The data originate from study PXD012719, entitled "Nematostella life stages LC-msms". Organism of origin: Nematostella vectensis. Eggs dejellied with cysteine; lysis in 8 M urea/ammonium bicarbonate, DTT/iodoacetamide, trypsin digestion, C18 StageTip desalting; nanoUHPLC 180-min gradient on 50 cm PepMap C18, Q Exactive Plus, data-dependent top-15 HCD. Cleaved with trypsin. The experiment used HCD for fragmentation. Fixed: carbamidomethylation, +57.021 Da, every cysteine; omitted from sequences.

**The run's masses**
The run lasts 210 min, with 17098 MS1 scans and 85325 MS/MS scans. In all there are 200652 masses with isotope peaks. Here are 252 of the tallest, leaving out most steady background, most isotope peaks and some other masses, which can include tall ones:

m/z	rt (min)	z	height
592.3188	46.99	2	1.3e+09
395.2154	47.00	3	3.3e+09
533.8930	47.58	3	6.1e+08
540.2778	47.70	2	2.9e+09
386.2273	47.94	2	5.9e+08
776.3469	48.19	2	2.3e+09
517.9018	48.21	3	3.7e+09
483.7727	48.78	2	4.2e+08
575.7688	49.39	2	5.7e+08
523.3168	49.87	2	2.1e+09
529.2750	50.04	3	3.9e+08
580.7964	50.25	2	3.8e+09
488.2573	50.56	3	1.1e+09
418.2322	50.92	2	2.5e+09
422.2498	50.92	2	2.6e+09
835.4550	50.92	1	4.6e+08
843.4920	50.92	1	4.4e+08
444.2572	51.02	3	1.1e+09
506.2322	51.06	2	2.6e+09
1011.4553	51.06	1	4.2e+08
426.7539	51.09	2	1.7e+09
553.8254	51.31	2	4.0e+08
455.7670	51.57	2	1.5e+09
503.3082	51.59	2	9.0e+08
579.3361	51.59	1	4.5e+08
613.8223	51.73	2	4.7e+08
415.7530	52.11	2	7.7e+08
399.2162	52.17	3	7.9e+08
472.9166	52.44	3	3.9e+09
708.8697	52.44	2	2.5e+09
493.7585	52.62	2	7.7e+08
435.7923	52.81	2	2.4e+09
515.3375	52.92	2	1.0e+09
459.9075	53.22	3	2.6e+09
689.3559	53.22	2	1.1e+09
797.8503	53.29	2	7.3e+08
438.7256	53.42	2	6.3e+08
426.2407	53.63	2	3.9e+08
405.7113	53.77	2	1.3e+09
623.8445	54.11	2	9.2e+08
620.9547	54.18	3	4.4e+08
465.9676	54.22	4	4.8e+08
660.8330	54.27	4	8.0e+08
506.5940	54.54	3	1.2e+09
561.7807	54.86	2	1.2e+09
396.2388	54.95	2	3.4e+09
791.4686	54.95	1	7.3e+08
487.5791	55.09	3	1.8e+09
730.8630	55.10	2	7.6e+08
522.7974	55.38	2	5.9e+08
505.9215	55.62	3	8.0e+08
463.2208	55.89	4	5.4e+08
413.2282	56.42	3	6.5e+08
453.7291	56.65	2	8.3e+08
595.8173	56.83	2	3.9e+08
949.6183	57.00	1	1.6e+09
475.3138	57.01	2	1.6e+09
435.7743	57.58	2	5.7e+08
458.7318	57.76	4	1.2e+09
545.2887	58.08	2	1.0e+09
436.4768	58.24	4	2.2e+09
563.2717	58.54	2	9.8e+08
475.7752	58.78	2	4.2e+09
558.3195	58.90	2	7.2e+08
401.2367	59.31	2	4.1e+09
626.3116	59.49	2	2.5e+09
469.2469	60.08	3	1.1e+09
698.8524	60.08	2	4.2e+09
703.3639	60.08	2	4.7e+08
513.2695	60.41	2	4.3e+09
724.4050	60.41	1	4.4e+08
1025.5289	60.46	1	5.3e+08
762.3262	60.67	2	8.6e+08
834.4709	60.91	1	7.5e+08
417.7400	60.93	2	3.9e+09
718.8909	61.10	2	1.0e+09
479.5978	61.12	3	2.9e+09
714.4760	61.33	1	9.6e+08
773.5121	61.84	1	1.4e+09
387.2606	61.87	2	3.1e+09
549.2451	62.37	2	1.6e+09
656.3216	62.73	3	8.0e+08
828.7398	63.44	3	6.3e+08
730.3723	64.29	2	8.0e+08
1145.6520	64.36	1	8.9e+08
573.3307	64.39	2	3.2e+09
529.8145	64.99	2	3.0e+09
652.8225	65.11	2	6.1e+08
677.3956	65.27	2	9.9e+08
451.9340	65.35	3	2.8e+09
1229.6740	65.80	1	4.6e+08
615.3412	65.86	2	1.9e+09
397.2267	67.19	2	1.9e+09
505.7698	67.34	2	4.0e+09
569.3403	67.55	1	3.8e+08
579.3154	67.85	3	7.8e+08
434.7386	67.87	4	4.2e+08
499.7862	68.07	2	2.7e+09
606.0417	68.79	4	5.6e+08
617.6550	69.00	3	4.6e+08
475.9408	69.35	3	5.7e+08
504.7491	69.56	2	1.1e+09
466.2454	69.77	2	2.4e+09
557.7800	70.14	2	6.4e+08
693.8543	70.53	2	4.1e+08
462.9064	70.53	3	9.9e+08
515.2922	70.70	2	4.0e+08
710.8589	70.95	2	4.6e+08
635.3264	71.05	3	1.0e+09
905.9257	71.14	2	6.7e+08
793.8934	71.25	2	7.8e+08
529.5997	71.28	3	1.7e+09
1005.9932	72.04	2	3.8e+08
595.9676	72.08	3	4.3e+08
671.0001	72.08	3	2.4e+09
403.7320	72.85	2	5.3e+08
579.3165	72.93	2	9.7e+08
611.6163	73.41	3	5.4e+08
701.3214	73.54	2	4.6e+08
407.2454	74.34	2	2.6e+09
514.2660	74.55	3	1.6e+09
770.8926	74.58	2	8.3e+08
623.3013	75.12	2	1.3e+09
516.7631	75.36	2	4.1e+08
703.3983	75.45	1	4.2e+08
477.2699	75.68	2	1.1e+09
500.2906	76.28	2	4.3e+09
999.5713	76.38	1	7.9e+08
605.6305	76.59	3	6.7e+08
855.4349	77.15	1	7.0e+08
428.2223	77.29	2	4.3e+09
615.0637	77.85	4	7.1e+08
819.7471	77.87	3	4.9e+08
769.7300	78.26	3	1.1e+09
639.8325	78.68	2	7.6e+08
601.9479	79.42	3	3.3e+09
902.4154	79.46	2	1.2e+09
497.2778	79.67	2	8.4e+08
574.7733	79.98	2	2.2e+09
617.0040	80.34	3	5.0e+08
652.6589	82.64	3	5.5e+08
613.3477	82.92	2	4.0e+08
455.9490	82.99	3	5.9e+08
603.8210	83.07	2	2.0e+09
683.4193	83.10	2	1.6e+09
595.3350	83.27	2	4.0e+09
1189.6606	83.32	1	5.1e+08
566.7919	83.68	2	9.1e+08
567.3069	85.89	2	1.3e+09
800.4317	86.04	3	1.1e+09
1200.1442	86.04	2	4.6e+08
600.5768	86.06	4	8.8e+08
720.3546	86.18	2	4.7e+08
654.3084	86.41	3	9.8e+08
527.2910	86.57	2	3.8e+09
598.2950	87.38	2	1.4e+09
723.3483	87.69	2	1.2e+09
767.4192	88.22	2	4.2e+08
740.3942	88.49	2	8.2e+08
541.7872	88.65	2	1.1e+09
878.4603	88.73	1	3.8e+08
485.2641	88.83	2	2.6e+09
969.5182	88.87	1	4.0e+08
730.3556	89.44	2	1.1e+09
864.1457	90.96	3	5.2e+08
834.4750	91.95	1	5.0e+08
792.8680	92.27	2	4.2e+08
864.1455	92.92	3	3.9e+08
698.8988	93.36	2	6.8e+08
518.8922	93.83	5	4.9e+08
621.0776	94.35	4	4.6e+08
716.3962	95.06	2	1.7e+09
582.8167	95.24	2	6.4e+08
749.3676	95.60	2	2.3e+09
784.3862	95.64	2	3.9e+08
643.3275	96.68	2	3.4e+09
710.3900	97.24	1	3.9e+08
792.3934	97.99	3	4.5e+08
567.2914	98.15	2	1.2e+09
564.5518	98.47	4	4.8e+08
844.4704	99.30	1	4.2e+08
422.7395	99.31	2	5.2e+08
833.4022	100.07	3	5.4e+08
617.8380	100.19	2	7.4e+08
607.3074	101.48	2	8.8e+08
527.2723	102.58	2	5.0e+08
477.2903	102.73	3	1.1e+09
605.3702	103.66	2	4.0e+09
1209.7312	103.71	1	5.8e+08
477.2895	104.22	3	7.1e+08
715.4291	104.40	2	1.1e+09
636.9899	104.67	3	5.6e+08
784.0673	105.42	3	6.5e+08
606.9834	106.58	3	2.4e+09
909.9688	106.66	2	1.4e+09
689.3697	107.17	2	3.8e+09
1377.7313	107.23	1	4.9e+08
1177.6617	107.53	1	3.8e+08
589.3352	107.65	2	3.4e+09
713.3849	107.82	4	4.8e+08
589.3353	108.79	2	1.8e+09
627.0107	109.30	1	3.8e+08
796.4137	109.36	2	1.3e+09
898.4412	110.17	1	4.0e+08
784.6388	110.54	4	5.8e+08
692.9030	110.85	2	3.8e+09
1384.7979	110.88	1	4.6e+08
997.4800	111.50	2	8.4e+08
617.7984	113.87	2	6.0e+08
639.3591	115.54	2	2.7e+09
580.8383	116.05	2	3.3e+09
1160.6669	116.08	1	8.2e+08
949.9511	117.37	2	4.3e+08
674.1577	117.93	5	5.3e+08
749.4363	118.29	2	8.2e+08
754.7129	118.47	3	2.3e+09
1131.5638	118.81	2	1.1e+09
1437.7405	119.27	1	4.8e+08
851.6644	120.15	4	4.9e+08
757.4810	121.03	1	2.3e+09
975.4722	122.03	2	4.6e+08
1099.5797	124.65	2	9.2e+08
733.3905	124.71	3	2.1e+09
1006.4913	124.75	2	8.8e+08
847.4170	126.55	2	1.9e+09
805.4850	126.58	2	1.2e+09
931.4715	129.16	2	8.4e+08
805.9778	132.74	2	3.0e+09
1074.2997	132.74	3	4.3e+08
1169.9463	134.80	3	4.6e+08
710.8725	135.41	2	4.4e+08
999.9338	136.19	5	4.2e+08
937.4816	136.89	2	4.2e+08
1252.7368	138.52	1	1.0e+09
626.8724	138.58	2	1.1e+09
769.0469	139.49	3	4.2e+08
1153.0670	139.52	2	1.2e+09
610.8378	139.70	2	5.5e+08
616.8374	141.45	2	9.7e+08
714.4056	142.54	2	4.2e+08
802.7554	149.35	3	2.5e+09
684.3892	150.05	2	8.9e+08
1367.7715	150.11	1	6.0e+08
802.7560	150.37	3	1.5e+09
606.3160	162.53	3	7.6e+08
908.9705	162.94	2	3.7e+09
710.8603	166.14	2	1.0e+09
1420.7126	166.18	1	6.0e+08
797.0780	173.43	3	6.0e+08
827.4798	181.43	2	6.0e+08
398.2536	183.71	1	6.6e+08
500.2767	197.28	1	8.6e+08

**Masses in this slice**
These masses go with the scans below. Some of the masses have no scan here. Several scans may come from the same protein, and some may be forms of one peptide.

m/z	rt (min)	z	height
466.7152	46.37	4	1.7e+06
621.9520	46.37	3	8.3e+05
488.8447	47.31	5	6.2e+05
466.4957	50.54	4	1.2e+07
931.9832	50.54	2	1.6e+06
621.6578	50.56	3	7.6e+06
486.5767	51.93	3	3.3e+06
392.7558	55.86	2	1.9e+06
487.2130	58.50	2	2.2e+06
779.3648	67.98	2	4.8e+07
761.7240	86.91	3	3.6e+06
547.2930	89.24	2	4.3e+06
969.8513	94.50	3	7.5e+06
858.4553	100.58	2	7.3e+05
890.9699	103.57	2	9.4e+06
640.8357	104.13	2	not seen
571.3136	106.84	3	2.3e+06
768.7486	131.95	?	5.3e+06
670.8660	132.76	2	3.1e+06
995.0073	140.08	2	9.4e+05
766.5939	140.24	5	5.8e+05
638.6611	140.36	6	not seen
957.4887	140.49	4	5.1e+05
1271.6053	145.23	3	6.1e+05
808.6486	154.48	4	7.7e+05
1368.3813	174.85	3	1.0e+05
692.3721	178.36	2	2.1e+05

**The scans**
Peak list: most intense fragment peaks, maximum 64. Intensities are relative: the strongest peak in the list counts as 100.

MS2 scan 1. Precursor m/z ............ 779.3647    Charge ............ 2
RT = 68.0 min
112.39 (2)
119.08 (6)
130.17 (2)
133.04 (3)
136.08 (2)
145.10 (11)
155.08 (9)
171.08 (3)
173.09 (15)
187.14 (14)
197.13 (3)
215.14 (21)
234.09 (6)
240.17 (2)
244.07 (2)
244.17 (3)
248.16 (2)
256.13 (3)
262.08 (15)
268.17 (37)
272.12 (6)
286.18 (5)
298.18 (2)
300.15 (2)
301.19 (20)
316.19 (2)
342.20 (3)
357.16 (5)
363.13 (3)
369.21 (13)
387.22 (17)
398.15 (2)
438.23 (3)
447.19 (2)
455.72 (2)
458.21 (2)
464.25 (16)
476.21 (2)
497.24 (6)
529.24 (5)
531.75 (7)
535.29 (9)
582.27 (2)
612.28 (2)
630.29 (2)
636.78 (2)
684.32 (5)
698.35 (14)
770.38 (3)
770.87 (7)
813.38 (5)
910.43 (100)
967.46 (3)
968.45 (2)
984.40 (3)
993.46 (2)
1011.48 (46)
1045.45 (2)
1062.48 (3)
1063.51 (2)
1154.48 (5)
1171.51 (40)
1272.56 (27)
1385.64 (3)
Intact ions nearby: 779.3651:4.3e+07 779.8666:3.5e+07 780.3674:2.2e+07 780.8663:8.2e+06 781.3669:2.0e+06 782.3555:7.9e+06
Interpretation: ATLTCTPDYAYGPK
Conf.: high
From: peptidylprolyl isomerase (NEMVEDRAFT_v1g137650, A7SY88)
Annotated peaks:
* 133.04 = imm(C(cam))
* 136.08 = imm(Y)
* 145.10 = a2
* 155.08 = b2-H2O
* 173.09 = b2
* 187.14 = internal TL-CO
* 197.13 = internal TL-H2O
* 215.14 = internal TL
* 234.09 = internal TC-CO
* 244.07 = internal TC-H2O
* 244.17 = y2
* 262.08 = internal TC
* 268.17 = b3-H2O
* 286.18 = b3
* 298.18 = internal TLT-H2O
* 301.19 = y3
* 316.19 = internal TLT
* 363.13 = internal TCT
* 369.21 = b4-H2O
* 387.22 = b4
* 447.19 = internal PDYA
* 455.72 = y8²⁺
* 464.25 = y4
* 497.24 = y9-H2O²⁺
* 529.24 = b5-H2O
* 535.29 = y5
* 630.29 = b6-H2O
* 636.78 = y11²⁺
* 684.32 = y12-H2O²⁺
* 698.35 = y6
* 813.38 = y7
* 910.43 = y8
* 1011.48 = y9
* 1154.48 = y10-NH3
* 1171.51 = y10
* 1272.56 = y11
* 1385.64 = y12

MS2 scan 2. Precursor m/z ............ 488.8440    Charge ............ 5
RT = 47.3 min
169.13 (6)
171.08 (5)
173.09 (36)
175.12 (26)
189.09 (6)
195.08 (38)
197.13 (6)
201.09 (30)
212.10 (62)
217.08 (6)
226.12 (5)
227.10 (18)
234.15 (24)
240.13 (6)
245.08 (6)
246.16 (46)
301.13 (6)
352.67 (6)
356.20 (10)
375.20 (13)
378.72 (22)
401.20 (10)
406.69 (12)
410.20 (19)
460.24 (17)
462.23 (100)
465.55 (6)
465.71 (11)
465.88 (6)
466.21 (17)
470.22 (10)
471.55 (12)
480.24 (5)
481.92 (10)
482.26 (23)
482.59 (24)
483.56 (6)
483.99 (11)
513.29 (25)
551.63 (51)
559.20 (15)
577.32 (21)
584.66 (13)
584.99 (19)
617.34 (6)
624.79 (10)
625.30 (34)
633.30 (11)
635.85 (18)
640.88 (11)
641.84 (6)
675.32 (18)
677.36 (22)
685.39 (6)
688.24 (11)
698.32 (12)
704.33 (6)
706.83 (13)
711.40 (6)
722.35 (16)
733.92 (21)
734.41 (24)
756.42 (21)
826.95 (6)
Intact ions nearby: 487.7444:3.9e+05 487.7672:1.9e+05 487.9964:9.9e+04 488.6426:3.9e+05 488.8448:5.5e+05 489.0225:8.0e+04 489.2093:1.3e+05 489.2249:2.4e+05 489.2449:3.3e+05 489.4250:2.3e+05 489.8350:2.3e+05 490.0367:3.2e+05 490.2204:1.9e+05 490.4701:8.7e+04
Interpretation: AEENDEVDAPVKEEKPAKPESK at M+1
Conf.: high
From: Poly [ADP-ribose] polymerase (NEMVEDRAFT_v1g161451, A7RQ13)
Annotated peaks:
* 173.09 = a2
* 201.09 = b2
* 234.15 = y2
* 378.72 = y7²⁺
* 460.24 = y4
* 513.29 = y14³⁺
* 551.63 = y15³⁺
* 559.20 = b5
* 584.66 = y16³⁺
* 584.99 = y16³⁺ M+1
* 635.85 = y11²⁺
* 685.39 = y12²⁺
* 688.24 = b6
* 733.92 = y13²⁺
* 734.41 = y13²⁺ M+1
* 756.42 = y7
* 826.95 = y15²⁺

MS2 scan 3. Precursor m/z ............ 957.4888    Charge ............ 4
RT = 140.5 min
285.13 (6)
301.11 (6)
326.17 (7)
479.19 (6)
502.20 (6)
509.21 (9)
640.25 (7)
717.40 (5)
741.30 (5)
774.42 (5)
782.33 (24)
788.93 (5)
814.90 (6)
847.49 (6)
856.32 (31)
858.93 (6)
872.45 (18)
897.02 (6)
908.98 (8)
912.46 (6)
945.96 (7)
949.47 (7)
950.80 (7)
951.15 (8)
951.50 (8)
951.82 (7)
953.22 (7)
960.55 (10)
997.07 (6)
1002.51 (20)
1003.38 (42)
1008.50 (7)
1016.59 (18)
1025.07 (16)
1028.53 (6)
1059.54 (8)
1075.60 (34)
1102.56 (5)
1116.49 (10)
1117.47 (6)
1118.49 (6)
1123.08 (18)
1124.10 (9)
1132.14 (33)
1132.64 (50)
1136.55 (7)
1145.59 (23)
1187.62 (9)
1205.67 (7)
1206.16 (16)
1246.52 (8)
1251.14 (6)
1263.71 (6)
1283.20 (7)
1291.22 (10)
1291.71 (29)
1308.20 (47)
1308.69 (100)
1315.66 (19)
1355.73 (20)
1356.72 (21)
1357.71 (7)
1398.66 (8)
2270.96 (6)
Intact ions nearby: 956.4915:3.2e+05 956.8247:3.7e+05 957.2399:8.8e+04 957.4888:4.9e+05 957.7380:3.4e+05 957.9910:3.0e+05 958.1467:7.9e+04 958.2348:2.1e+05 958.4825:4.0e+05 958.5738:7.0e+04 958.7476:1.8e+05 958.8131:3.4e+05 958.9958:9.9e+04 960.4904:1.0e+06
Interpretation: HGDAQMTDFIEGNFLTEQVEAIKELAGHLTNLKR at M+1
Conf.: fairly high
From: Ferritin (NEMVEDRAFT_v1g235103, A7S8I6)
Annotated peaks:
* 301.11 = internal EGN
* 502.20 = b9²⁺
* 509.21 = b5
* 640.25 = b6
* 717.40 = y19³⁺
* 741.30 = b7
* 782.33 = b14²⁺
* 856.32 = b8
* 960.55 = y17²⁺
* 1003.38 = b9
* 1025.07 = y18²⁺
* 1075.60 = y19²⁺
* 1116.49 = b10
* 1132.14 = y20²⁺
* 1132.64 = y20²⁺ M+1
* 1205.67 = y21²⁺
* 1291.22 = y23²⁺
* 1291.71 = y23²⁺ M+1
* 1355.73 = y24²⁺

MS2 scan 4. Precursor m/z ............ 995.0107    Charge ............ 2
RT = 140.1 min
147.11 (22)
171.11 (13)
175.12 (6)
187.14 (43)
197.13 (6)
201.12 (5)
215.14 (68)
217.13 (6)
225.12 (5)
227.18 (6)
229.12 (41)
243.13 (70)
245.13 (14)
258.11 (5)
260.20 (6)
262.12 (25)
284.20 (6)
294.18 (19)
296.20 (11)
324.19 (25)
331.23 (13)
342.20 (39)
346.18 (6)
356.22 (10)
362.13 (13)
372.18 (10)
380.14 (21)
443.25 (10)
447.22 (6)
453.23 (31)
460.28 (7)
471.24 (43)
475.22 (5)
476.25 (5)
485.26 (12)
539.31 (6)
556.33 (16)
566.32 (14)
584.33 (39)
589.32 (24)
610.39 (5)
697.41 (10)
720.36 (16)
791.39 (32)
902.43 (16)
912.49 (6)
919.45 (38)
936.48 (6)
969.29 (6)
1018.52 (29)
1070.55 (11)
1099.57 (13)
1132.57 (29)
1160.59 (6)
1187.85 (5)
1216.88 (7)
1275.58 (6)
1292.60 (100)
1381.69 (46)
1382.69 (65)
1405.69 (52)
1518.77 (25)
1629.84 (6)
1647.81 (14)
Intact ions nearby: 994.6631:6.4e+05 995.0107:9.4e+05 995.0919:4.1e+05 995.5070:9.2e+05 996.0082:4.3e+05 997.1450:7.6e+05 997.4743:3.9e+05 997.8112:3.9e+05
Interpretation: ELVELICNVQAMEEALK
Conf.: fairly high
From: Poly [ADP-ribose] polymerase (NEMVEDRAFT_v1g161451, A7RQ13)
Annotated peaks:
* 147.11 = y1
* 201.12 = internal VE-CO
* 215.14 = a2
* 225.12 = b2-H2O
* 227.18 = internal LI
* 229.12 = internal VE
* 243.13 = b2
* 260.20 = y2
* 324.19 = b3-H2O
* 331.23 = y3
* 342.20 = b3
* 356.22 = internal ELI
* 443.25 = y4-NH3
* 453.23 = b4-H2O
* 460.28 = y4
* 471.24 = b4
* 556.33 = a5
* 566.32 = b5-H2O
* 584.33 = b5
* 589.32 = y5
* 697.41 = b6
* 720.36 = y6
* 791.39 = y7
* 902.43 = y8-NH3
* 919.45 = y8
* 1018.52 = y9
* 1070.55 = b9
* 1132.57 = y10
* 1275.58 = y11-NH3
* 1292.60 = y11
* 1382.69 = b12-H2O
* 1405.69 = y12
* 1518.77 = y13
* 1647.81 = y14

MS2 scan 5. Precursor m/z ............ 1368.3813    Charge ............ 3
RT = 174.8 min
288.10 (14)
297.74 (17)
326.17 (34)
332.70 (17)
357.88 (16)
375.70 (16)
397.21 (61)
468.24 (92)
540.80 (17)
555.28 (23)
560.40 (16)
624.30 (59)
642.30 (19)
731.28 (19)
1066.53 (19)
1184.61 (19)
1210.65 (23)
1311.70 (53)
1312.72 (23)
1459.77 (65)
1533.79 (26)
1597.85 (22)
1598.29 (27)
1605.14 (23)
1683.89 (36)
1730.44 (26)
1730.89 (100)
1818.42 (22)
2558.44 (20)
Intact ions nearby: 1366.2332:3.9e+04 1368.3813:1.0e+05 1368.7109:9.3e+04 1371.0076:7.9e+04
Interpretation: DPLAASSPAVQFPVVSDYVEVFVSAVDTPGHFWVQLVK at M+2
Conf.: low
Alternatives: DPLAASSPAVQFPVVSDYVEVFVSAVDTPGHFWVQ[Deamidated]LVK at M+1 - very low
The extra dalton could be deamidation or an isotope peak.
From: Tudor domain-containing protein (NEMVEDRAFT_v1g214512, A7SMF2), if the peptide is right
Annotated peaks (top candidate):
* 326.17 = b3
* 397.21 = b4
* 468.24 = b5
* 555.28 = b6
* 624.30 = b7-H2O
* 642.30 = b7
* 1184.61 = b12
* 1210.65 = y10
* 1311.70 = y11
* 1683.89 = y15

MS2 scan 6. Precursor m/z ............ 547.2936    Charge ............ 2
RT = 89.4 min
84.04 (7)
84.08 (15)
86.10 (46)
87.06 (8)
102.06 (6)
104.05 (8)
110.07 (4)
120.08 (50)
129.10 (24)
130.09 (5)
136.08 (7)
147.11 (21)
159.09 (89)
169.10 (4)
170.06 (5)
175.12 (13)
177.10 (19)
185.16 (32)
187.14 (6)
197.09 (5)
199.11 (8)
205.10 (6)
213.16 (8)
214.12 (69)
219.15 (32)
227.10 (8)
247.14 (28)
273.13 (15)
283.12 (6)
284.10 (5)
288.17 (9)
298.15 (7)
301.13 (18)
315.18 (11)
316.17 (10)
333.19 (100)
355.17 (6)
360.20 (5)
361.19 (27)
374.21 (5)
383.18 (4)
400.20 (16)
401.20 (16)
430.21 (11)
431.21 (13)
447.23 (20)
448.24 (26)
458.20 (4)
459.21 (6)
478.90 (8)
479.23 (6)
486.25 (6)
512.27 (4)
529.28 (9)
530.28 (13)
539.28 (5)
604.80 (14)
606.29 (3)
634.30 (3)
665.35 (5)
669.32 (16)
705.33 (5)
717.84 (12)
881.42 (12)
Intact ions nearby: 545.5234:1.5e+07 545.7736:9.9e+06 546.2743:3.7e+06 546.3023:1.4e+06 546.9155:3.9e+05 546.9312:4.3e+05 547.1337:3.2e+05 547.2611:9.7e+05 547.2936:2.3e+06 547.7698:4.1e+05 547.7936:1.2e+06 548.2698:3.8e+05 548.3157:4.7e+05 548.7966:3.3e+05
Interpretation: VLTDFLEEK
Conf.: fairly high
From: Peptidase M20 domain-containing protein 2 (NEMVEDRAFT_v1g132910, A7SUT4)
Annotated peaks:
* 84.04 = imm(E-H2O)
* 84.08 = imm(K-NH3)
* 86.10 = imm(L/I)
* 102.06 = imm(E)
* 120.08 = imm(F)
* 129.10 = y1-H2O
* 130.09 = y1-NH3
* 147.11 = y1
* 185.16 = a2
* 213.16 = b2
* 665.35 = y5
* 881.42 = y7

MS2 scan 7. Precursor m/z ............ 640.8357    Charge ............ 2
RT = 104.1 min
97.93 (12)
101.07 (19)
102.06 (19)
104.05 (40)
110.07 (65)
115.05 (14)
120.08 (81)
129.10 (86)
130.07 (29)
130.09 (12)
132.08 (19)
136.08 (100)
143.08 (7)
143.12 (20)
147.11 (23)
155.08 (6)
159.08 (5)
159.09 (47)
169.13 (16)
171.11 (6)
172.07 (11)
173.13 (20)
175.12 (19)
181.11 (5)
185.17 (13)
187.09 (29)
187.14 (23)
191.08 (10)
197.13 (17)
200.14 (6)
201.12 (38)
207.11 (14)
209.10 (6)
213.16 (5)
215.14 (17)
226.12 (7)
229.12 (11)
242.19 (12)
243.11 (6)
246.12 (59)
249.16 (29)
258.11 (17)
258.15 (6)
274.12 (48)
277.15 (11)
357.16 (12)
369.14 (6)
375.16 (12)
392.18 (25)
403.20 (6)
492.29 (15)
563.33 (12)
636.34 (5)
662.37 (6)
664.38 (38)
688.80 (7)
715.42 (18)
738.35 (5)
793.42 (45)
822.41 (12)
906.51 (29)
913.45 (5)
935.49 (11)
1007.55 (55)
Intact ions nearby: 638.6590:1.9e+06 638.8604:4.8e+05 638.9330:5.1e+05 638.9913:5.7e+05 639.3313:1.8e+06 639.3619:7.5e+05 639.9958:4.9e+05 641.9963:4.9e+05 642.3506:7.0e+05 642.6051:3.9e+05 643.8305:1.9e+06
Interpretation: SWTLETAFVAR
Conf.: high
From: Peptidase M20 domain-containing protein 2 (NEMVEDRAFT_v1g132910, A7SUT4)
Annotated peaks:
* 102.06 = imm(E)
* 120.08 = imm(F)
* 159.09 = imm(W)
* 175.12 = y1
* 246.12 = a2
* 274.12 = b2
* 357.16 = b3-H2O
* 375.16 = b3
* 492.29 = y4
* 563.33 = y5
* 664.38 = y6
* 793.42 = y7
* 906.51 = y8
* 1007.55 = y9

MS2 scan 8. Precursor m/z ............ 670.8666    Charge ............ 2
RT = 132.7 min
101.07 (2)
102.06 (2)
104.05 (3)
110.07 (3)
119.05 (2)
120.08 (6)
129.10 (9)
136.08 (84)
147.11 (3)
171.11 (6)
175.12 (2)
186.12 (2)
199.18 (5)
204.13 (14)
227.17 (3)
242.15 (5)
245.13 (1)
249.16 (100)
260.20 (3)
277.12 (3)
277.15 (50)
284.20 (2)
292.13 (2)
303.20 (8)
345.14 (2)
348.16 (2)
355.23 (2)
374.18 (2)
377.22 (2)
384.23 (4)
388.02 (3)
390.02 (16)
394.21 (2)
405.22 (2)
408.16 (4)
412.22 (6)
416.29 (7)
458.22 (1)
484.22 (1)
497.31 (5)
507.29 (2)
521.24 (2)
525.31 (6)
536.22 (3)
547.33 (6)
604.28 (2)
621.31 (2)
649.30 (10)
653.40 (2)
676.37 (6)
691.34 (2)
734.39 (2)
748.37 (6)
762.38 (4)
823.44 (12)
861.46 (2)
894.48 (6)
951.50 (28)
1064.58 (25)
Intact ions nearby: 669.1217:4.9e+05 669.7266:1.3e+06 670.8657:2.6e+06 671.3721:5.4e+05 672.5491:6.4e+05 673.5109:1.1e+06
Interpretation: YLLGAFEMLVGK
Conf.: high
From: Eukaryotic translation initiation factor 5 (NEMVEDRAFT_v1g99103, A7RZU8)
Annotated peaks:
* 102.06 = imm(E)
* 104.05 = imm(M)
* 120.08 = imm(F)
* 129.10 = y1-H2O
* 136.08 = imm(Y)
* 147.11 = y1
* 171.11 = internal LG
* 186.12 = y2-H2O
* 199.18 = internal LL-CO
* 204.13 = y2
* 227.17 = internal LL
* 242.15 = internal LGA
* 245.13 = internal ML
* 249.16 = a2
* 277.12 = internal FE
* 277.15 = b2
* 284.20 = internal LLG
* 303.20 = y3
* 348.16 = internal AFE
* 355.23 = internal LLGA
* 374.18 = internal EML
* 408.16 = internal FEM
* 412.22 = y7²⁺
* 416.29 = y4
* 521.24 = internal FEML
* 547.33 = y5
* 676.37 = y6
* 823.44 = y7
* 894.48 = y8
* 951.50 = y9
* 1064.58 = y10

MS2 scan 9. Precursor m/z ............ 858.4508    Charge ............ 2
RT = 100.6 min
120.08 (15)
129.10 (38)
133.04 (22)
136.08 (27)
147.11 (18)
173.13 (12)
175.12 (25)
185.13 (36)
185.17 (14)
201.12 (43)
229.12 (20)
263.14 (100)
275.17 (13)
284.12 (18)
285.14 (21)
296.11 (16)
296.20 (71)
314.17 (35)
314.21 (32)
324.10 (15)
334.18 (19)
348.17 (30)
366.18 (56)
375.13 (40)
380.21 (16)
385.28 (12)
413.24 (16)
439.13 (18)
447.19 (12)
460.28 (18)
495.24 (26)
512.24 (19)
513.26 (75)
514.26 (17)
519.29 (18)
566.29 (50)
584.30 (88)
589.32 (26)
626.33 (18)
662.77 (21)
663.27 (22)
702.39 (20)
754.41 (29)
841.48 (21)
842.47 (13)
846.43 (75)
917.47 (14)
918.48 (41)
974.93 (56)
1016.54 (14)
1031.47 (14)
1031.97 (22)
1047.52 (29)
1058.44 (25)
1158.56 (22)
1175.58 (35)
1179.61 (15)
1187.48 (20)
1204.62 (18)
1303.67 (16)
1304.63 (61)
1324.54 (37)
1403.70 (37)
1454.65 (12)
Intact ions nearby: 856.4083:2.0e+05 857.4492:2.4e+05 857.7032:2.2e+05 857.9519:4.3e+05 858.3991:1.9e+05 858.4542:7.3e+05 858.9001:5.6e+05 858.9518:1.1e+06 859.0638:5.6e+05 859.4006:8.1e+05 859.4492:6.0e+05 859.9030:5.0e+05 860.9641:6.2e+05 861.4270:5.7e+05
Interpretation: LAEVVDELEKWQAGK at M+1
Conf.: medium
From: Ethylmalonyl-CoA decarboxylase (NEMVEDRAFT_v1g227269, A7SJU2), if the peptide is right
Annotated peaks:
* 129.10 = y1-H2O
* 147.11 = y1
* 185.13 = b2
* 275.17 = y3
* 314.17 = b3
* 413.24 = b4

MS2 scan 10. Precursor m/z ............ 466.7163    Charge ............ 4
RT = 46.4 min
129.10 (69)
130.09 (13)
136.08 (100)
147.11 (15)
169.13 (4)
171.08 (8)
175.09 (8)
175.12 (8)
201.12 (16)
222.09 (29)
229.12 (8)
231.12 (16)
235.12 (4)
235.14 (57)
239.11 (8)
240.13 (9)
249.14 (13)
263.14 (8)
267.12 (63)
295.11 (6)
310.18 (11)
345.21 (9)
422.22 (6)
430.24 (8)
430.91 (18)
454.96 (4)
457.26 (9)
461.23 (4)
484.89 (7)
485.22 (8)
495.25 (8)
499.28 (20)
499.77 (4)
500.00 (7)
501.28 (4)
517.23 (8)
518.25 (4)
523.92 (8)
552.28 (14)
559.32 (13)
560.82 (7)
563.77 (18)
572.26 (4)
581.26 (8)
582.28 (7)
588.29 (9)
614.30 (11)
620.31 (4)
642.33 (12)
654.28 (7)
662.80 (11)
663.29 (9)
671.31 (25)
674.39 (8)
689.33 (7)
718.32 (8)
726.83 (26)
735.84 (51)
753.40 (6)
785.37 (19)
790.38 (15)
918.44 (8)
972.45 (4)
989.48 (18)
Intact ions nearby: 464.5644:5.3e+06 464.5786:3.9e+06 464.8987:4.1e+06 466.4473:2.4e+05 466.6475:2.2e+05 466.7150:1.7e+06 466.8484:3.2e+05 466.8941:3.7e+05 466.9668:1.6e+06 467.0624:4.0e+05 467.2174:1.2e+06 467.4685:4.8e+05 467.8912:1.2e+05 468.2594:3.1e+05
Interpretation: MYVENTHAQTHNQYK
Conf.: high
From: Poly [ADP-ribose] polymerase (NEMVEDRAFT_v1g161451, A7RQ13)
Annotated peaks:
* 129.10 = y1-H2O
* 130.09 = y1-NH3
* 136.08 = imm(Y)
* 147.11 = y1
* 201.12 = internal VE-CO
* 229.12 = internal VE
* 235.14 = internal YV-CO
* 239.11 = internal TH
* 263.14 = internal YV
* 267.12 = a2
* 295.11 = b2
* 310.18 = y2
* 495.25 = y8²⁺
* 523.92 = y13³⁺
* 552.28 = y4
* 563.77 = y9²⁺
* 614.30 = y10²⁺
* 662.80 = y11-NH3²⁺
* 671.31 = y11²⁺
* 689.33 = y5
* 726.83 = y12-H2O²⁺
* 735.84 = y12²⁺
* 785.37 = y13²⁺
* 790.38 = y6
* 918.44 = y7
* 972.45 = y8-NH3
* 989.48 = y8

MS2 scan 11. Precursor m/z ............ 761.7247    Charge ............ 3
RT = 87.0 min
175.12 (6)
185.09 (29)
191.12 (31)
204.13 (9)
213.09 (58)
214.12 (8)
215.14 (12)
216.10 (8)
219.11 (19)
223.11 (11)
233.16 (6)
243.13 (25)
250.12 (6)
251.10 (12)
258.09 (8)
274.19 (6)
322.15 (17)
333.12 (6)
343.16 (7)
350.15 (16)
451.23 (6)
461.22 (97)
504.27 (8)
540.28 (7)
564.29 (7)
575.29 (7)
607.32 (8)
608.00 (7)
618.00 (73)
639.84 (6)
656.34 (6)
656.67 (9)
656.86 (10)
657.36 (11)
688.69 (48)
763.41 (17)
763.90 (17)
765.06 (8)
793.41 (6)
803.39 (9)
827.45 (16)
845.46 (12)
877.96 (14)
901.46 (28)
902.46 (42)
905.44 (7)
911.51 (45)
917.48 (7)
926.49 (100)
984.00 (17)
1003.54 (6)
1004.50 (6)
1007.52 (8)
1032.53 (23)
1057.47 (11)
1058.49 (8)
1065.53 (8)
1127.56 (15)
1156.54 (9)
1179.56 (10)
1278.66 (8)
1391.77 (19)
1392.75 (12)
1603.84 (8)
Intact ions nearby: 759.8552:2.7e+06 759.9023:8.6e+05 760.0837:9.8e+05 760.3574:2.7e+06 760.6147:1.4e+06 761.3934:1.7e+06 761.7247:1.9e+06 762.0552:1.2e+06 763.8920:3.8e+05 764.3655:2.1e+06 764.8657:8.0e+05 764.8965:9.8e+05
Interpretation: FAPDPTQNVVRPDGLTIPCGK at M+1
Conf.: high
From: Poly [ADP-ribose] polymerase (NEMVEDRAFT_v1g161451, A7RQ13)
Annotated peaks:
* 191.12 = a2
* 204.13 = y2
* 219.11 = b2
* 461.22 = y4
* 540.28 = internal PTQNV
* 607.32 = y11²⁺
* 656.34 = y18³⁺
* 656.67 = y18³⁺ M+1
* 656.86 = y12²⁺
* 657.36 = y12²⁺ M+1
* 688.69 = y19³⁺
* 763.41 = y14²⁺
* 827.45 = y15²⁺
* 845.46 = y8
* 877.96 = y16²⁺
* 917.48 = y17-H2O²⁺
* 926.49 = y17²⁺
* 984.00 = y18²⁺
* 1032.53 = y19²⁺

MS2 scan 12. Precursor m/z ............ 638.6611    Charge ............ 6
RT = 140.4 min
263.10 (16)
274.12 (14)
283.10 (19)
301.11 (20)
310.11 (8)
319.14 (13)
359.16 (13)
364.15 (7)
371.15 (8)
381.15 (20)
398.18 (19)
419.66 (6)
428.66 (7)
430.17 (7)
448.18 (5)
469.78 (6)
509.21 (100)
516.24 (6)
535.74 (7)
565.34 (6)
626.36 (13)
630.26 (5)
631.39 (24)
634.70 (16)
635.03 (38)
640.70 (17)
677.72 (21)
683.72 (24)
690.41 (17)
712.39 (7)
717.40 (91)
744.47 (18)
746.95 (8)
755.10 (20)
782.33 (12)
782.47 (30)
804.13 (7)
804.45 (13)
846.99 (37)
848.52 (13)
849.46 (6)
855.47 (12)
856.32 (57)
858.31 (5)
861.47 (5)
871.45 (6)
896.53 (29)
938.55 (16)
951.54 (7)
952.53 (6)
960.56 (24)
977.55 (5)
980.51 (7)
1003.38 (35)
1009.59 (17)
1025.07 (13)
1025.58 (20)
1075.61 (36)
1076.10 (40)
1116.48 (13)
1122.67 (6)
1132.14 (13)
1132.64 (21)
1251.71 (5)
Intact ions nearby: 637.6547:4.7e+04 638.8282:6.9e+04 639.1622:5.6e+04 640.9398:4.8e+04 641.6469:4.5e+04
Interpretation: HGDAQMTDFIEGNFLTEQVEAIKELAGHLTNLKR at M+1
Conf.: high
From: Ferritin (NEMVEDRAFT_v1g235103, A7S8I6)
Annotated peaks:
* 263.10 = internal DF
* 283.10 = internal EGN-H2O
* 301.11 = internal EGN
* 310.11 = b3
* 319.14 = internal GNF
* 359.16 = internal TEQ
* 364.15 = internal TDF
* 371.15 = b7²⁺
* 381.15 = b4
* 419.66 = b8-H2O²⁺
* 428.66 = b8²⁺
* 469.78 = y8²⁺
* 509.21 = b5
* 626.36 = y11²⁺
* 631.39 = y5
* 640.70 = y17³⁺
* 683.72 = y18³⁺
* 690.41 = y12²⁺
* 717.40 = y19³⁺
* 744.47 = y6
* 746.95 = y13²⁺
* 755.10 = y20³⁺
* 782.33 = b14²⁺
* 782.47 = y14²⁺
* 804.13 = y21³⁺
* 846.99 = y15²⁺
* 856.32 = b8
* 896.53 = y16²⁺
* 938.55 = y8
* 951.54 = y17-H2O²⁺
* 960.56 = y17²⁺
* 1003.38 = b9
* 1009.59 = y9
* 1025.07 = y18²⁺
* 1025.58 = y18²⁺ M+1
* 1075.61 = y19²⁺
* 1116.48 = b10
* 1122.67 = y10
* 1132.14 = y20²⁺
* 1132.64 = y20²⁺ M+1
* 1251.71 = y11

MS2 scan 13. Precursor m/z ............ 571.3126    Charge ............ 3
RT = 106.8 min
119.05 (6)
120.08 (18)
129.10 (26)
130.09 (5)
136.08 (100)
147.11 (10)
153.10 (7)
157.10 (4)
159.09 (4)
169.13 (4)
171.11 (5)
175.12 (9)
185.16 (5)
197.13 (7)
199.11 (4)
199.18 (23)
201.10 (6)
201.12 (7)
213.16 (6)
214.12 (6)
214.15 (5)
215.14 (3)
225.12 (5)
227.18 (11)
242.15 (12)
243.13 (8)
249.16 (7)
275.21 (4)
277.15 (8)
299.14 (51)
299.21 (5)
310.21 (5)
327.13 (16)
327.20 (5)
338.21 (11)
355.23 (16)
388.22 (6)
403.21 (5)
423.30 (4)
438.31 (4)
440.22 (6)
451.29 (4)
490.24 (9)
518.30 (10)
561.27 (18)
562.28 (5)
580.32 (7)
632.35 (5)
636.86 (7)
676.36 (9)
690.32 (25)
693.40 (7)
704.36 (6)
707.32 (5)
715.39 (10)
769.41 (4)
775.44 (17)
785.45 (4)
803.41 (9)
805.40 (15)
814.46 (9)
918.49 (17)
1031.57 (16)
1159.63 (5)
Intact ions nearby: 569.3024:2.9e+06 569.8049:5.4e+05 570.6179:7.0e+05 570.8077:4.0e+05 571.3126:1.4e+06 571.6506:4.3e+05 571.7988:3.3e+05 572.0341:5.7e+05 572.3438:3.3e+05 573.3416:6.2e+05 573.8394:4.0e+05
Interpretation: YYLIQLLEDNTAKK
Conf.: high
From: Poly [ADP-ribose] polymerase (NEMVEDRAFT_v1g161451, A7RQ13)
Annotated peaks:
* 129.10 = y1-H2O
* 130.09 = y1-NH3
* 136.08 = imm(Y)
* 147.11 = y1
* 199.18 = internal LI-CO
* 214.15 = internal IQ-CO
* 215.14 = internal LE-CO
* 225.12 = internal LE-H2O
* 227.18 = internal LI
* 242.15 = internal IQ
* 243.13 = internal LE
* 249.16 = internal YL-CO
* 275.21 = y2
* 277.15 = internal YL
* 299.14 = a2
* 327.13 = b2
* 355.23 = internal LIQ
* 403.21 = y7²⁺
* 440.22 = b3
* 580.32 = y10²⁺
* 636.86 = y11²⁺
* 676.36 = y6
* 693.40 = y12²⁺
* 805.40 = y7
* 918.49 = y8
* 1031.57 = y9
* 1159.63 = y10

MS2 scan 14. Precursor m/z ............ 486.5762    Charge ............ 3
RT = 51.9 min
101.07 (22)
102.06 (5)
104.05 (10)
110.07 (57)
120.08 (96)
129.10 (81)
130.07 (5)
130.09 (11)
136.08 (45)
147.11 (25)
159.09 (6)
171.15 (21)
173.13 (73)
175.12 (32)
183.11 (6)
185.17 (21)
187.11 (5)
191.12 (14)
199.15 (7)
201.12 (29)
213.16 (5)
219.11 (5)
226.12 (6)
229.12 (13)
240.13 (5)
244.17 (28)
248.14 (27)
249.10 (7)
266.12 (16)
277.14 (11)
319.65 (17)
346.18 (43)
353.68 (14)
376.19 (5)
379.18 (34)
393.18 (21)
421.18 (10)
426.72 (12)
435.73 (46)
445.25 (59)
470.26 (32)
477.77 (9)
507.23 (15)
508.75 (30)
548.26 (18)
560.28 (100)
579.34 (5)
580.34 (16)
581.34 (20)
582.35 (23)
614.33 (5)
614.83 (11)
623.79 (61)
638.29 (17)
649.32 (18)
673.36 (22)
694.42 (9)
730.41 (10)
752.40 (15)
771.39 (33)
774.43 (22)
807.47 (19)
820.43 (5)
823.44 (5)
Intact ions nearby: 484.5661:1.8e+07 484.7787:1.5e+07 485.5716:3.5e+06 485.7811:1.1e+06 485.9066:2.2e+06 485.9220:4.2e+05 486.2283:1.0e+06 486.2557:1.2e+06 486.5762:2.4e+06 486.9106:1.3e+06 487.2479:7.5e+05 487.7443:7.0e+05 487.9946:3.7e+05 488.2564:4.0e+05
Interpretation: HQKEDFLDVGNR
Conf.: high
From: Poly [ADP-ribose] polymerase (NEMVEDRAFT_v1g161451, A7RQ13)
Annotated peaks:
* 101.07 = imm(Q)
* 102.06 = imm(E)
* 110.07 = imm(H)
* 120.08 = imm(F)
* 175.12 = y1
* 249.10 = b2-NH3
* 266.12 = b2
* 319.65 = b5²⁺
* 346.18 = y3
* 376.19 = internal DFL
* 393.18 = b6²⁺
* 445.25 = y4
* 507.23 = b8²⁺
* 548.26 = b9-NH3²⁺
* 560.28 = y5
* 638.29 = b5
* 673.36 = y6
* 820.43 = y7

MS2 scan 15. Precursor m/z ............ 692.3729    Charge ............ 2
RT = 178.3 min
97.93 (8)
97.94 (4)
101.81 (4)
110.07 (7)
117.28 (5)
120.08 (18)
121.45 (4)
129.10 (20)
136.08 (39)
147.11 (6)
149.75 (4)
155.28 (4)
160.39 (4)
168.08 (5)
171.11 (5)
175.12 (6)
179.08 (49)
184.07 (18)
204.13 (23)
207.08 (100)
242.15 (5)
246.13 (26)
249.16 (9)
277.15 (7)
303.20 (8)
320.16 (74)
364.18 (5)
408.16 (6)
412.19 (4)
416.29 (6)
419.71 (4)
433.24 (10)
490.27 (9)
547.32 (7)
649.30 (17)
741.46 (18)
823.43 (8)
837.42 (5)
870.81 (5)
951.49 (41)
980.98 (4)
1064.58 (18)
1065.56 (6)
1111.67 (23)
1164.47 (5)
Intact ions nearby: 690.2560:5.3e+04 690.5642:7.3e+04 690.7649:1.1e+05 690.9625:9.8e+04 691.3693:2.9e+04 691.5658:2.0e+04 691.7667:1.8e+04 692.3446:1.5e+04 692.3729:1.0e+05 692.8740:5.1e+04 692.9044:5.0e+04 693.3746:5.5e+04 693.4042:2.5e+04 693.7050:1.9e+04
Against scan 8, the neutral mass is about 43.01 Da heavier. Shared peaks include scan 8's y1, y2, y3, y4, y5, y7, y9 and y10. Shifted by that mass: that scan's b2 to 320.16.
Interpretation: [Carbamyl]-YLLGAFEMLVGK
Conf.: fairly high
From: Eukaryotic translation initiation factor 5 (NEMVEDRAFT_v1g99103, A7RZU8)
Annotated peaks:
* 120.08 = imm(F)
* 129.10 = y1-H2O
* 136.08 = imm(Y)
* 147.11 = y1
* 171.11 = internal LG
* 179.08 = a1
* 204.13 = y2
* 207.08 = b1
* 242.15 = internal LGA
* 303.20 = y3
* 320.16 = b2
* 408.16 = internal FEM
* 416.29 = y4
* 433.24 = b3
* 490.27 = b4
* 547.32 = y5
* 823.43 = y7
* 837.42 = b7
* 951.49 = y9
* 1064.58 = y10

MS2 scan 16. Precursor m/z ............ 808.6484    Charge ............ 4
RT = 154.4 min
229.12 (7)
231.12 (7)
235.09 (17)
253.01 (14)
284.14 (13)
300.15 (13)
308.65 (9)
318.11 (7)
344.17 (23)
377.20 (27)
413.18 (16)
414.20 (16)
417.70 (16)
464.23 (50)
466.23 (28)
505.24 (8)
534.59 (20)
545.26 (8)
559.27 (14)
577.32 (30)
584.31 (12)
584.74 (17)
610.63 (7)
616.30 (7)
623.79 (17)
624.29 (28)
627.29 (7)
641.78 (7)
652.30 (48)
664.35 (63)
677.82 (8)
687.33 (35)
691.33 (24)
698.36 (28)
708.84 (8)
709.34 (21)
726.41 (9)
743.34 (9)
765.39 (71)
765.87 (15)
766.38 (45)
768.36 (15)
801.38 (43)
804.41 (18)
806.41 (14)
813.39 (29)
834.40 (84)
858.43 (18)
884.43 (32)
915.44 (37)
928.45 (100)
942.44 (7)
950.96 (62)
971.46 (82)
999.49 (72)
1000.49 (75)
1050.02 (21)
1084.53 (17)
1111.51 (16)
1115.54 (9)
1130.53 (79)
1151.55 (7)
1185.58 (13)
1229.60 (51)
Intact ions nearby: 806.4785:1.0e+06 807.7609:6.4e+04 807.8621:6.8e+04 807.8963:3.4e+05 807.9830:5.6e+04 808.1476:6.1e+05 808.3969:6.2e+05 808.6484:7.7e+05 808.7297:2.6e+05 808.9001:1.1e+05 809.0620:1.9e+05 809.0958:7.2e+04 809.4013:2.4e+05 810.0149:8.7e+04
Interpretation: GHAAHAAAFPWEGINALDAVVMAYTSISAMR at M+3
Conf.: high
From: Peptidase M20 domain-containing protein 2 (NEMVEDRAFT_v1g132910, A7SUT4)
Annotated peaks:
* 229.12 = internal LD
* 231.12 = internal VM
* 284.14 = internal PW
* 300.15 = internal EGI
* 308.65 = b7²⁺
* 344.17 = b8²⁺
* 377.20 = y3
* 413.18 = internal PWE
* 414.20 = internal EGIN
* 417.70 = b9²⁺
* 464.23 = y4
* 466.23 = b10²⁺
* 534.59 = b16³⁺
* 545.26 = b6
* 559.27 = b11²⁺
* 577.32 = y5
* 610.63 = b18³⁺
* 616.30 = b7
* 623.79 = b12²⁺
* 624.29 = b12²⁺ M+1
* 652.30 = b13²⁺
* 664.35 = y6
* 687.33 = b8
* 708.84 = b14²⁺
* 709.34 = b14²⁺ M+1
* 765.39 = y7
* 765.87 = b15²⁺
* 801.38 = b16²⁺
* 806.41 = a9
* 834.40 = b9
* 915.44 = b18²⁺
* 928.45 = y8
* 942.44 = b19-NH3²⁺
* 950.96 = b19²⁺
* 999.49 = y9
* 1000.49 = b20²⁺
* 1050.02 = b21²⁺
* 1115.54 = b22²⁺
* 1130.53 = y10
* 1229.60 = y11

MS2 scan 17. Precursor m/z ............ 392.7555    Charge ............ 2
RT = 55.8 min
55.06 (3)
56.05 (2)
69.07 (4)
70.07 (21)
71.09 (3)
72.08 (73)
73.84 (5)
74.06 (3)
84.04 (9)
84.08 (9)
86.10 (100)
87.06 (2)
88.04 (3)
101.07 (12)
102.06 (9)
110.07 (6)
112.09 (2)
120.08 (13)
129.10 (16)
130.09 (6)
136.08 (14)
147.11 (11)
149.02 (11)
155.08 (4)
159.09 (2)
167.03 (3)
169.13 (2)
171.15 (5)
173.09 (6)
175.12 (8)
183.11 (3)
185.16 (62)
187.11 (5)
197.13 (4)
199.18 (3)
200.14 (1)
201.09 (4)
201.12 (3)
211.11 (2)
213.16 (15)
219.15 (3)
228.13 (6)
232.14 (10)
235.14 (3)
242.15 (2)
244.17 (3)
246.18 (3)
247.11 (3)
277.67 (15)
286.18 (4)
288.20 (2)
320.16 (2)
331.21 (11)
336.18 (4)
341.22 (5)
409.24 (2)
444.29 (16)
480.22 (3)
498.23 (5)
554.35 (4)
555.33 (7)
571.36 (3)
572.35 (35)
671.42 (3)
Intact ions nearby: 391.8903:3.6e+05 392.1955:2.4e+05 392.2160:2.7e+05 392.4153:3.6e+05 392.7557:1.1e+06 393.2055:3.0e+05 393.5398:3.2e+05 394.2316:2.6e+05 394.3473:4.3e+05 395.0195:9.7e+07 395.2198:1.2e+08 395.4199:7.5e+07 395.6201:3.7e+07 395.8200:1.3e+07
Interpretation: LVQLVGR
Conf.: fairly high
From: Ethylmalonyl-CoA decarboxylase (NEMVEDRAFT_v1g227269, A7SJU2)
Annotated peaks:
* 72.08 = imm(V)
* 84.04 = imm(Q-NH3)
* 86.10 = imm(L/I)
* 101.07 = imm(Q)
* 112.09 = imm(R-NH3)
* 175.12 = y1
* 185.16 = a2
* 200.14 = internal VQ-CO
* 213.16 = b2
* 228.13 = internal VQ
* 232.14 = y2
* 242.15 = internal QL
* 331.21 = y3
* 341.22 = b3
* 444.29 = y4
* 555.33 = y5-NH3
* 572.35 = y5
* 671.42 = y6

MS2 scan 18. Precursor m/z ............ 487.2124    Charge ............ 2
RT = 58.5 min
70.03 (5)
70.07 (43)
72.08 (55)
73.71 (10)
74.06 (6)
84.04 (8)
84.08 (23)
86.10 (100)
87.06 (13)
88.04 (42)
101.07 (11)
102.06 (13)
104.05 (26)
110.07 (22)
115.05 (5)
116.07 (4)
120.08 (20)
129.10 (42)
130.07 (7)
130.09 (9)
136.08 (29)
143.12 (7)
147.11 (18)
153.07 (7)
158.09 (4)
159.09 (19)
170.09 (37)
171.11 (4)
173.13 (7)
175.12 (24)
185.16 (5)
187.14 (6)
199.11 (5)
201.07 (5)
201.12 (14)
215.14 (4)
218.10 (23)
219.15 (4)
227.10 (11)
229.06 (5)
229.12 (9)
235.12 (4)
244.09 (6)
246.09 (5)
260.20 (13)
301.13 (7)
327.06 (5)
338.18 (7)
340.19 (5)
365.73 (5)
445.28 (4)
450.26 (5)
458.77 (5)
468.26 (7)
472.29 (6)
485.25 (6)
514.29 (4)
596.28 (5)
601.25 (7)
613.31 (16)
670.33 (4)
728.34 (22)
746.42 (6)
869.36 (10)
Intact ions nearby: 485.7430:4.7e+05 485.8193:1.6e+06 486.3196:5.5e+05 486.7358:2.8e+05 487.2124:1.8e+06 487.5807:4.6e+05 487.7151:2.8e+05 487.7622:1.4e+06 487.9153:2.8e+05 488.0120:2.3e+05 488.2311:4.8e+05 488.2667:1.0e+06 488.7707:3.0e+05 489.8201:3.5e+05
Interpretation: NMDQFYR
Conf.: high
From: Eukaryotic translation initiation factor 5 (NEMVEDRAFT_v1g99103, A7RZU8)
Annotated peaks:
* 84.04 = imm(Q-NH3)
* 87.06 = a1
* 88.04 = imm(D)
* 101.07 = imm(Q)
* 104.05 = imm(M)
* 120.08 = imm(F)
* 136.08 = imm(Y)
* 158.09 = y1-NH3
* 175.12 = y1
* 218.10 = a2
* 229.06 = b2-NH3
* 246.09 = b2
* 338.18 = y2
* 485.25 = y3
* 596.28 = y4-NH3
* 613.31 = y4
* 728.34 = y5

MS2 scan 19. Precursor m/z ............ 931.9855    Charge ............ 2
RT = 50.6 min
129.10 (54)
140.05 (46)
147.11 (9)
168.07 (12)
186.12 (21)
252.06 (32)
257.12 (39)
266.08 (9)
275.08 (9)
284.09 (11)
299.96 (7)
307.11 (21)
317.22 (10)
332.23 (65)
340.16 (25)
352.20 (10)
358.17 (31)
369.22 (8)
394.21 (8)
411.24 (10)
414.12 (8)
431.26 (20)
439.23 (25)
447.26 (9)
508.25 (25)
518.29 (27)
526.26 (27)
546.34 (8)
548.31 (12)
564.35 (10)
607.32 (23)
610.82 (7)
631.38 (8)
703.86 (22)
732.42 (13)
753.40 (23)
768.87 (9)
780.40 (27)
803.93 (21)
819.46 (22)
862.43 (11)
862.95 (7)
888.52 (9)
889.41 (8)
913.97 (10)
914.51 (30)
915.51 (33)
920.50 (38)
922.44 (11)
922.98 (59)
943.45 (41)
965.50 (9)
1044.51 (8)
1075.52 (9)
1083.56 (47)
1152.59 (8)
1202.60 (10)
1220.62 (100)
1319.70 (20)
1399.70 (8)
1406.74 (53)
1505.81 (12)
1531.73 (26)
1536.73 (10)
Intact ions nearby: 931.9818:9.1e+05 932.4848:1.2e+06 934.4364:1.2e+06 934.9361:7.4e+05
Interpretation: AGQTVSVHYTGTLTDGKK
Conf.: high
From: peptidylprolyl isomerase (NEMVEDRAFT_v1g137650, A7SY88)
Annotated peaks:
* 129.10 = y1-H2O
* 147.11 = y1
* 186.12 = internal GK
* 257.12 = b3
* 332.23 = y3
* 340.16 = b4-H2O
* 358.17 = b4
* 439.23 = b5-H2O
* 447.26 = y4
* 526.26 = b6-H2O
* 548.31 = y5
* 610.82 = y11²⁺
* 703.86 = y13²⁺
* 753.40 = y14²⁺
* 780.40 = b8
* 803.93 = y15²⁺
* 819.46 = y8
* 920.50 = y9
* 922.98 = prec-H2O²⁺
* 943.45 = b9
* 1044.51 = b10
* 1083.56 = y10
* 1220.62 = y11
* 1319.70 = y12
* 1399.70 = b14-NH3
* 1406.74 = y13
* 1505.81 = y14
* 1531.73 = b15

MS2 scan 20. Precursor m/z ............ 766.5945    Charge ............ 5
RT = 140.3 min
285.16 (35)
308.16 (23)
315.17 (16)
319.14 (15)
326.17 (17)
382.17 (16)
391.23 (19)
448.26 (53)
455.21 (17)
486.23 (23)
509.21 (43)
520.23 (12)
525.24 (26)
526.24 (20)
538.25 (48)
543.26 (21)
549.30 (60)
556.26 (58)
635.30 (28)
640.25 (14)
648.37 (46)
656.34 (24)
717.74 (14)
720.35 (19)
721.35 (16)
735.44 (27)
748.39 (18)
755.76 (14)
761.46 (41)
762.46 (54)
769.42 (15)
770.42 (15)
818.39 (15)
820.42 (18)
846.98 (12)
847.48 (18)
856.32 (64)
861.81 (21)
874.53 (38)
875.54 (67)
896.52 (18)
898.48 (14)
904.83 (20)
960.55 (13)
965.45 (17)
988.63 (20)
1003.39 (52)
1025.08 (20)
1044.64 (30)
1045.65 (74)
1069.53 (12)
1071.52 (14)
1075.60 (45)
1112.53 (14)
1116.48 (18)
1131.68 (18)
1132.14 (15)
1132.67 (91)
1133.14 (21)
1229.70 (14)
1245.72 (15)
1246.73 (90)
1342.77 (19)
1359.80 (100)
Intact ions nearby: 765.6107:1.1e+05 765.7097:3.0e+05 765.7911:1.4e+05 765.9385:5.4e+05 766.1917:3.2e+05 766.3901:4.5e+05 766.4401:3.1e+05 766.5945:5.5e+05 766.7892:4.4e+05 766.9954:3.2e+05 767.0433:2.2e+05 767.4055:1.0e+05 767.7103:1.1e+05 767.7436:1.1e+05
Interpretation: HGDAQMTDFIEGNFLTEQVEAIKELAGHLTNLKR at M+3
Conf.: fairly high
From: Ferritin (NEMVEDRAFT_v1g235103, A7S8I6)
Annotated peaks:
* 509.21 = b5
* 640.25 = b6
* 846.98 = y15²⁺
* 847.48 = y15²⁺ M+1
* 856.32 = b8
* 896.52 = y16²⁺
* 960.55 = y17²⁺
* 1003.39 = b9
* 1025.08 = y18²⁺
* 1075.60 = y19²⁺
* 1116.48 = b10
* 1132.14 = y20²⁺

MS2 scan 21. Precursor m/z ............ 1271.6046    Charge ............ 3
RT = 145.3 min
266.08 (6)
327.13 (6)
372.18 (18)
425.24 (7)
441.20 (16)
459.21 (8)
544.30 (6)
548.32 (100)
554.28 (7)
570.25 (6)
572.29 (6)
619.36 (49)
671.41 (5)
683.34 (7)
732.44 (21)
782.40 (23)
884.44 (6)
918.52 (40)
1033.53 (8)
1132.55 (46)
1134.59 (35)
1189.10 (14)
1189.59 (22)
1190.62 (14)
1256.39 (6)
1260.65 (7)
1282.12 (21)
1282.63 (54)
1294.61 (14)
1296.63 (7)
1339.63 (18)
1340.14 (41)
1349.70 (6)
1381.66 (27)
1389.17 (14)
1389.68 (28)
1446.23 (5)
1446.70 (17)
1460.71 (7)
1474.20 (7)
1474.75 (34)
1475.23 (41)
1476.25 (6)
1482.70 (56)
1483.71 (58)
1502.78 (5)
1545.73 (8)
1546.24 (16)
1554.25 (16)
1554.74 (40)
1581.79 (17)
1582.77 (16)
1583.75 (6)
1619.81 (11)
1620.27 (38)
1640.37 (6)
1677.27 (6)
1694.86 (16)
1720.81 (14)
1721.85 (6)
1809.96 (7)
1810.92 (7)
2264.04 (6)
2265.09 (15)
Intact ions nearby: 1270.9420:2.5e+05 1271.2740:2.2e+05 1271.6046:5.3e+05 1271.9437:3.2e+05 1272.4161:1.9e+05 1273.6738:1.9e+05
Interpretation: LEESLMCGLVDGELPN[Deamidated]DKDLVTSCTDWLAPYLR at M+2
Conf.: fairly high
From: Ethylmalonyl-CoA decarboxylase (NEMVEDRAFT_v1g227269, A7SJU2)
Annotated peaks:
* 372.18 = b3
* 441.20 = b4-H2O
* 459.21 = b4
* 544.30 = a5
* 548.32 = y4
* 554.28 = b5-H2O
* 572.29 = b5
* 619.36 = y5
* 732.44 = y6
* 782.40 = y13-H2O²⁺
* 918.52 = y7
* 1033.53 = y8
* 1132.55 = b10
* 1134.59 = y9
* 1189.59 = y20²⁺
* 1282.63 = y22²⁺
* 1294.61 = y10
* 1340.14 = y23²⁺
* 1381.66 = y11
* 1389.68 = y24²⁺
* 1446.23 = y25²⁺
* 1474.75 = y26²⁺
* 1482.70 = y12
* 1483.71 = y12 M+1
* 1545.73 = y27-H2O²⁺
* 1546.24 = y27-NH3²⁺
* 1554.74 = y27²⁺
* 1581.79 = y13
* 1620.27 = y28²⁺
* 1694.86 = y14
* 2265.09 = y19

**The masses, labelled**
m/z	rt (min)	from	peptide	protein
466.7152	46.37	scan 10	MYVENTHAQTHNQYK	Poly [ADP-ribose] polymerase (A7RQ13)
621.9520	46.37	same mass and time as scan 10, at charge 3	MYVENTHAQTHNQYK	Poly [ADP-ribose] polymerase (A7RQ13)
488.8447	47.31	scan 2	AEENDEVDAPVKEEKPAKPESK at M+1	Poly [ADP-ribose] polymerase (A7RQ13)
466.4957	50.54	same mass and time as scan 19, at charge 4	AGQTVSVHYTGTLTDGKK	peptidylprolyl isomerase (A7SY88)
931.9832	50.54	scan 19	AGQTVSVHYTGTLTDGKK	peptidylprolyl isomerase (A7SY88)
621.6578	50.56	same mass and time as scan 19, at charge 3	AGQTVSVHYTGTLTDGKK	peptidylprolyl isomerase (A7SY88)
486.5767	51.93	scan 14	HQKEDFLDVGNR	Poly [ADP-ribose] polymerase (A7RQ13)
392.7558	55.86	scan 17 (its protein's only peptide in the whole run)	LVQLVGR	Ethylmalonyl-CoA decarboxylase (A7SJU2) (rests on one peptide)
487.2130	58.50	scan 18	NMDQFYR	Eukaryotic translation initiation factor 5 (A7RZU8)
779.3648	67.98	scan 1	ATLTCTPDYAYGPK	peptidylprolyl isomerase (A7SY88)
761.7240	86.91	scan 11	FAPDPTQNVVRPDGLTIPCGK at M+1	Poly [ADP-ribose] polymerase (A7RQ13)
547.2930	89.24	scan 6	VLTDFLEEK	Peptidase M20 domain-containing protein 2 (A7SUT4)
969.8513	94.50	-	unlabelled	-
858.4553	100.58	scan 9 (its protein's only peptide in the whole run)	LAEVVDELEKWQAGK at M+1 (uncertain)	Ethylmalonyl-CoA decarboxylase (A7SJU2), if the peptide is right (rests on one peptide)
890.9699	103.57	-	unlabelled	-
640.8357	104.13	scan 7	SWTLETAFVAR	Peptidase M20 domain-containing protein 2 (A7SUT4)
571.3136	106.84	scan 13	YYLIQLLEDNTAKK	Poly [ADP-ribose] polymerase (A7RQ13)
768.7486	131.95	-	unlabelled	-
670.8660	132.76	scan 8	YLLGAFEMLVGK	Eukaryotic translation initiation factor 5 (A7RZU8)
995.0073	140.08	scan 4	ELVELICNVQAMEEALK	Poly [ADP-ribose] polymerase (A7RQ13)
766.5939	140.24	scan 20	HGDAQMTDFIEGNFLTEQVEAIKELAGHLTNLKR at M+3	Ferritin (A7S8I6)
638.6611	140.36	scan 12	HGDAQMTDFIEGNFLTEQVEAIKELAGHLTNLKR at M+1	Ferritin (A7S8I6)
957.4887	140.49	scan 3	HGDAQMTDFIEGNFLTEQVEAIKELAGHLTNLKR at M+1	Ferritin (A7S8I6)
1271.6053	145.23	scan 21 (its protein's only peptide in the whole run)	LEESLMCGLVDGELPN[Deamidated]DKDLVTSCTDWLAPYLR at M+2	Ethylmalonyl-CoA decarboxylase (A7SJU2) (rests on one peptide)
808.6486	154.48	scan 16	GHAAHAAAFPWEGINALDAVVMAYTSISAMR at M+3	Peptidase M20 domain-containing protein 2 (A7SUT4)
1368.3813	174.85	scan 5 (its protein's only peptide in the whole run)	DPLAASSPAVQFPVVSDYVEVFVSAVDTPGHFWVQLVK at M+2 (only a guess)	Tudor domain-containing protein (A7SMF2), if the peptide is right (rests on one peptide)
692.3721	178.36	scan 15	[Carbamyl]-YLLGAFEMLVGK	Eukaryotic translation initiation factor 5 (A7RZU8)

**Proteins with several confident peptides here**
- Scans 1 and 19: 2 peptides of peptidylprolyl isomerase (NEMVEDRAFT_v1g137650, A7SY88). These scans cover residues 19-36 and 73-86 of its 100 residues.
- Scans 2, 4, 10, 11, 13 and 14: 6 peptides of Poly [ADP-ribose] polymerase (NEMVEDRAFT_v1g161451, A7RQ13). These scans cover residues 48-61, 127-148, 155-171, 298-312, 323-334 and 432-452 of its 492 residues.
- Scans 6, 7 and 16: 3 peptides of Peptidase M20 domain-containing protein 2 (NEMVEDRAFT_v1g132910, A7SUT4). These scans cover residues 45-53, 60-70 and 182-212 of its 377 residues.
- Scans 8, 15 and 18: 2 peptides of Eukaryotic translation initiation factor 5 (NEMVEDRAFT_v1g99103, A7RZU8). These scans cover residues 10-16 and 317-328 of its 439 residues.
- Scans 17 and 21: 2 peptides of Ethylmalonyl-CoA decarboxylase (NEMVEDRAFT_v1g227269, A7SJU2). These scans cover residues 131-137 and 152-184 of its 236 residues. Scan 9 may belong here too.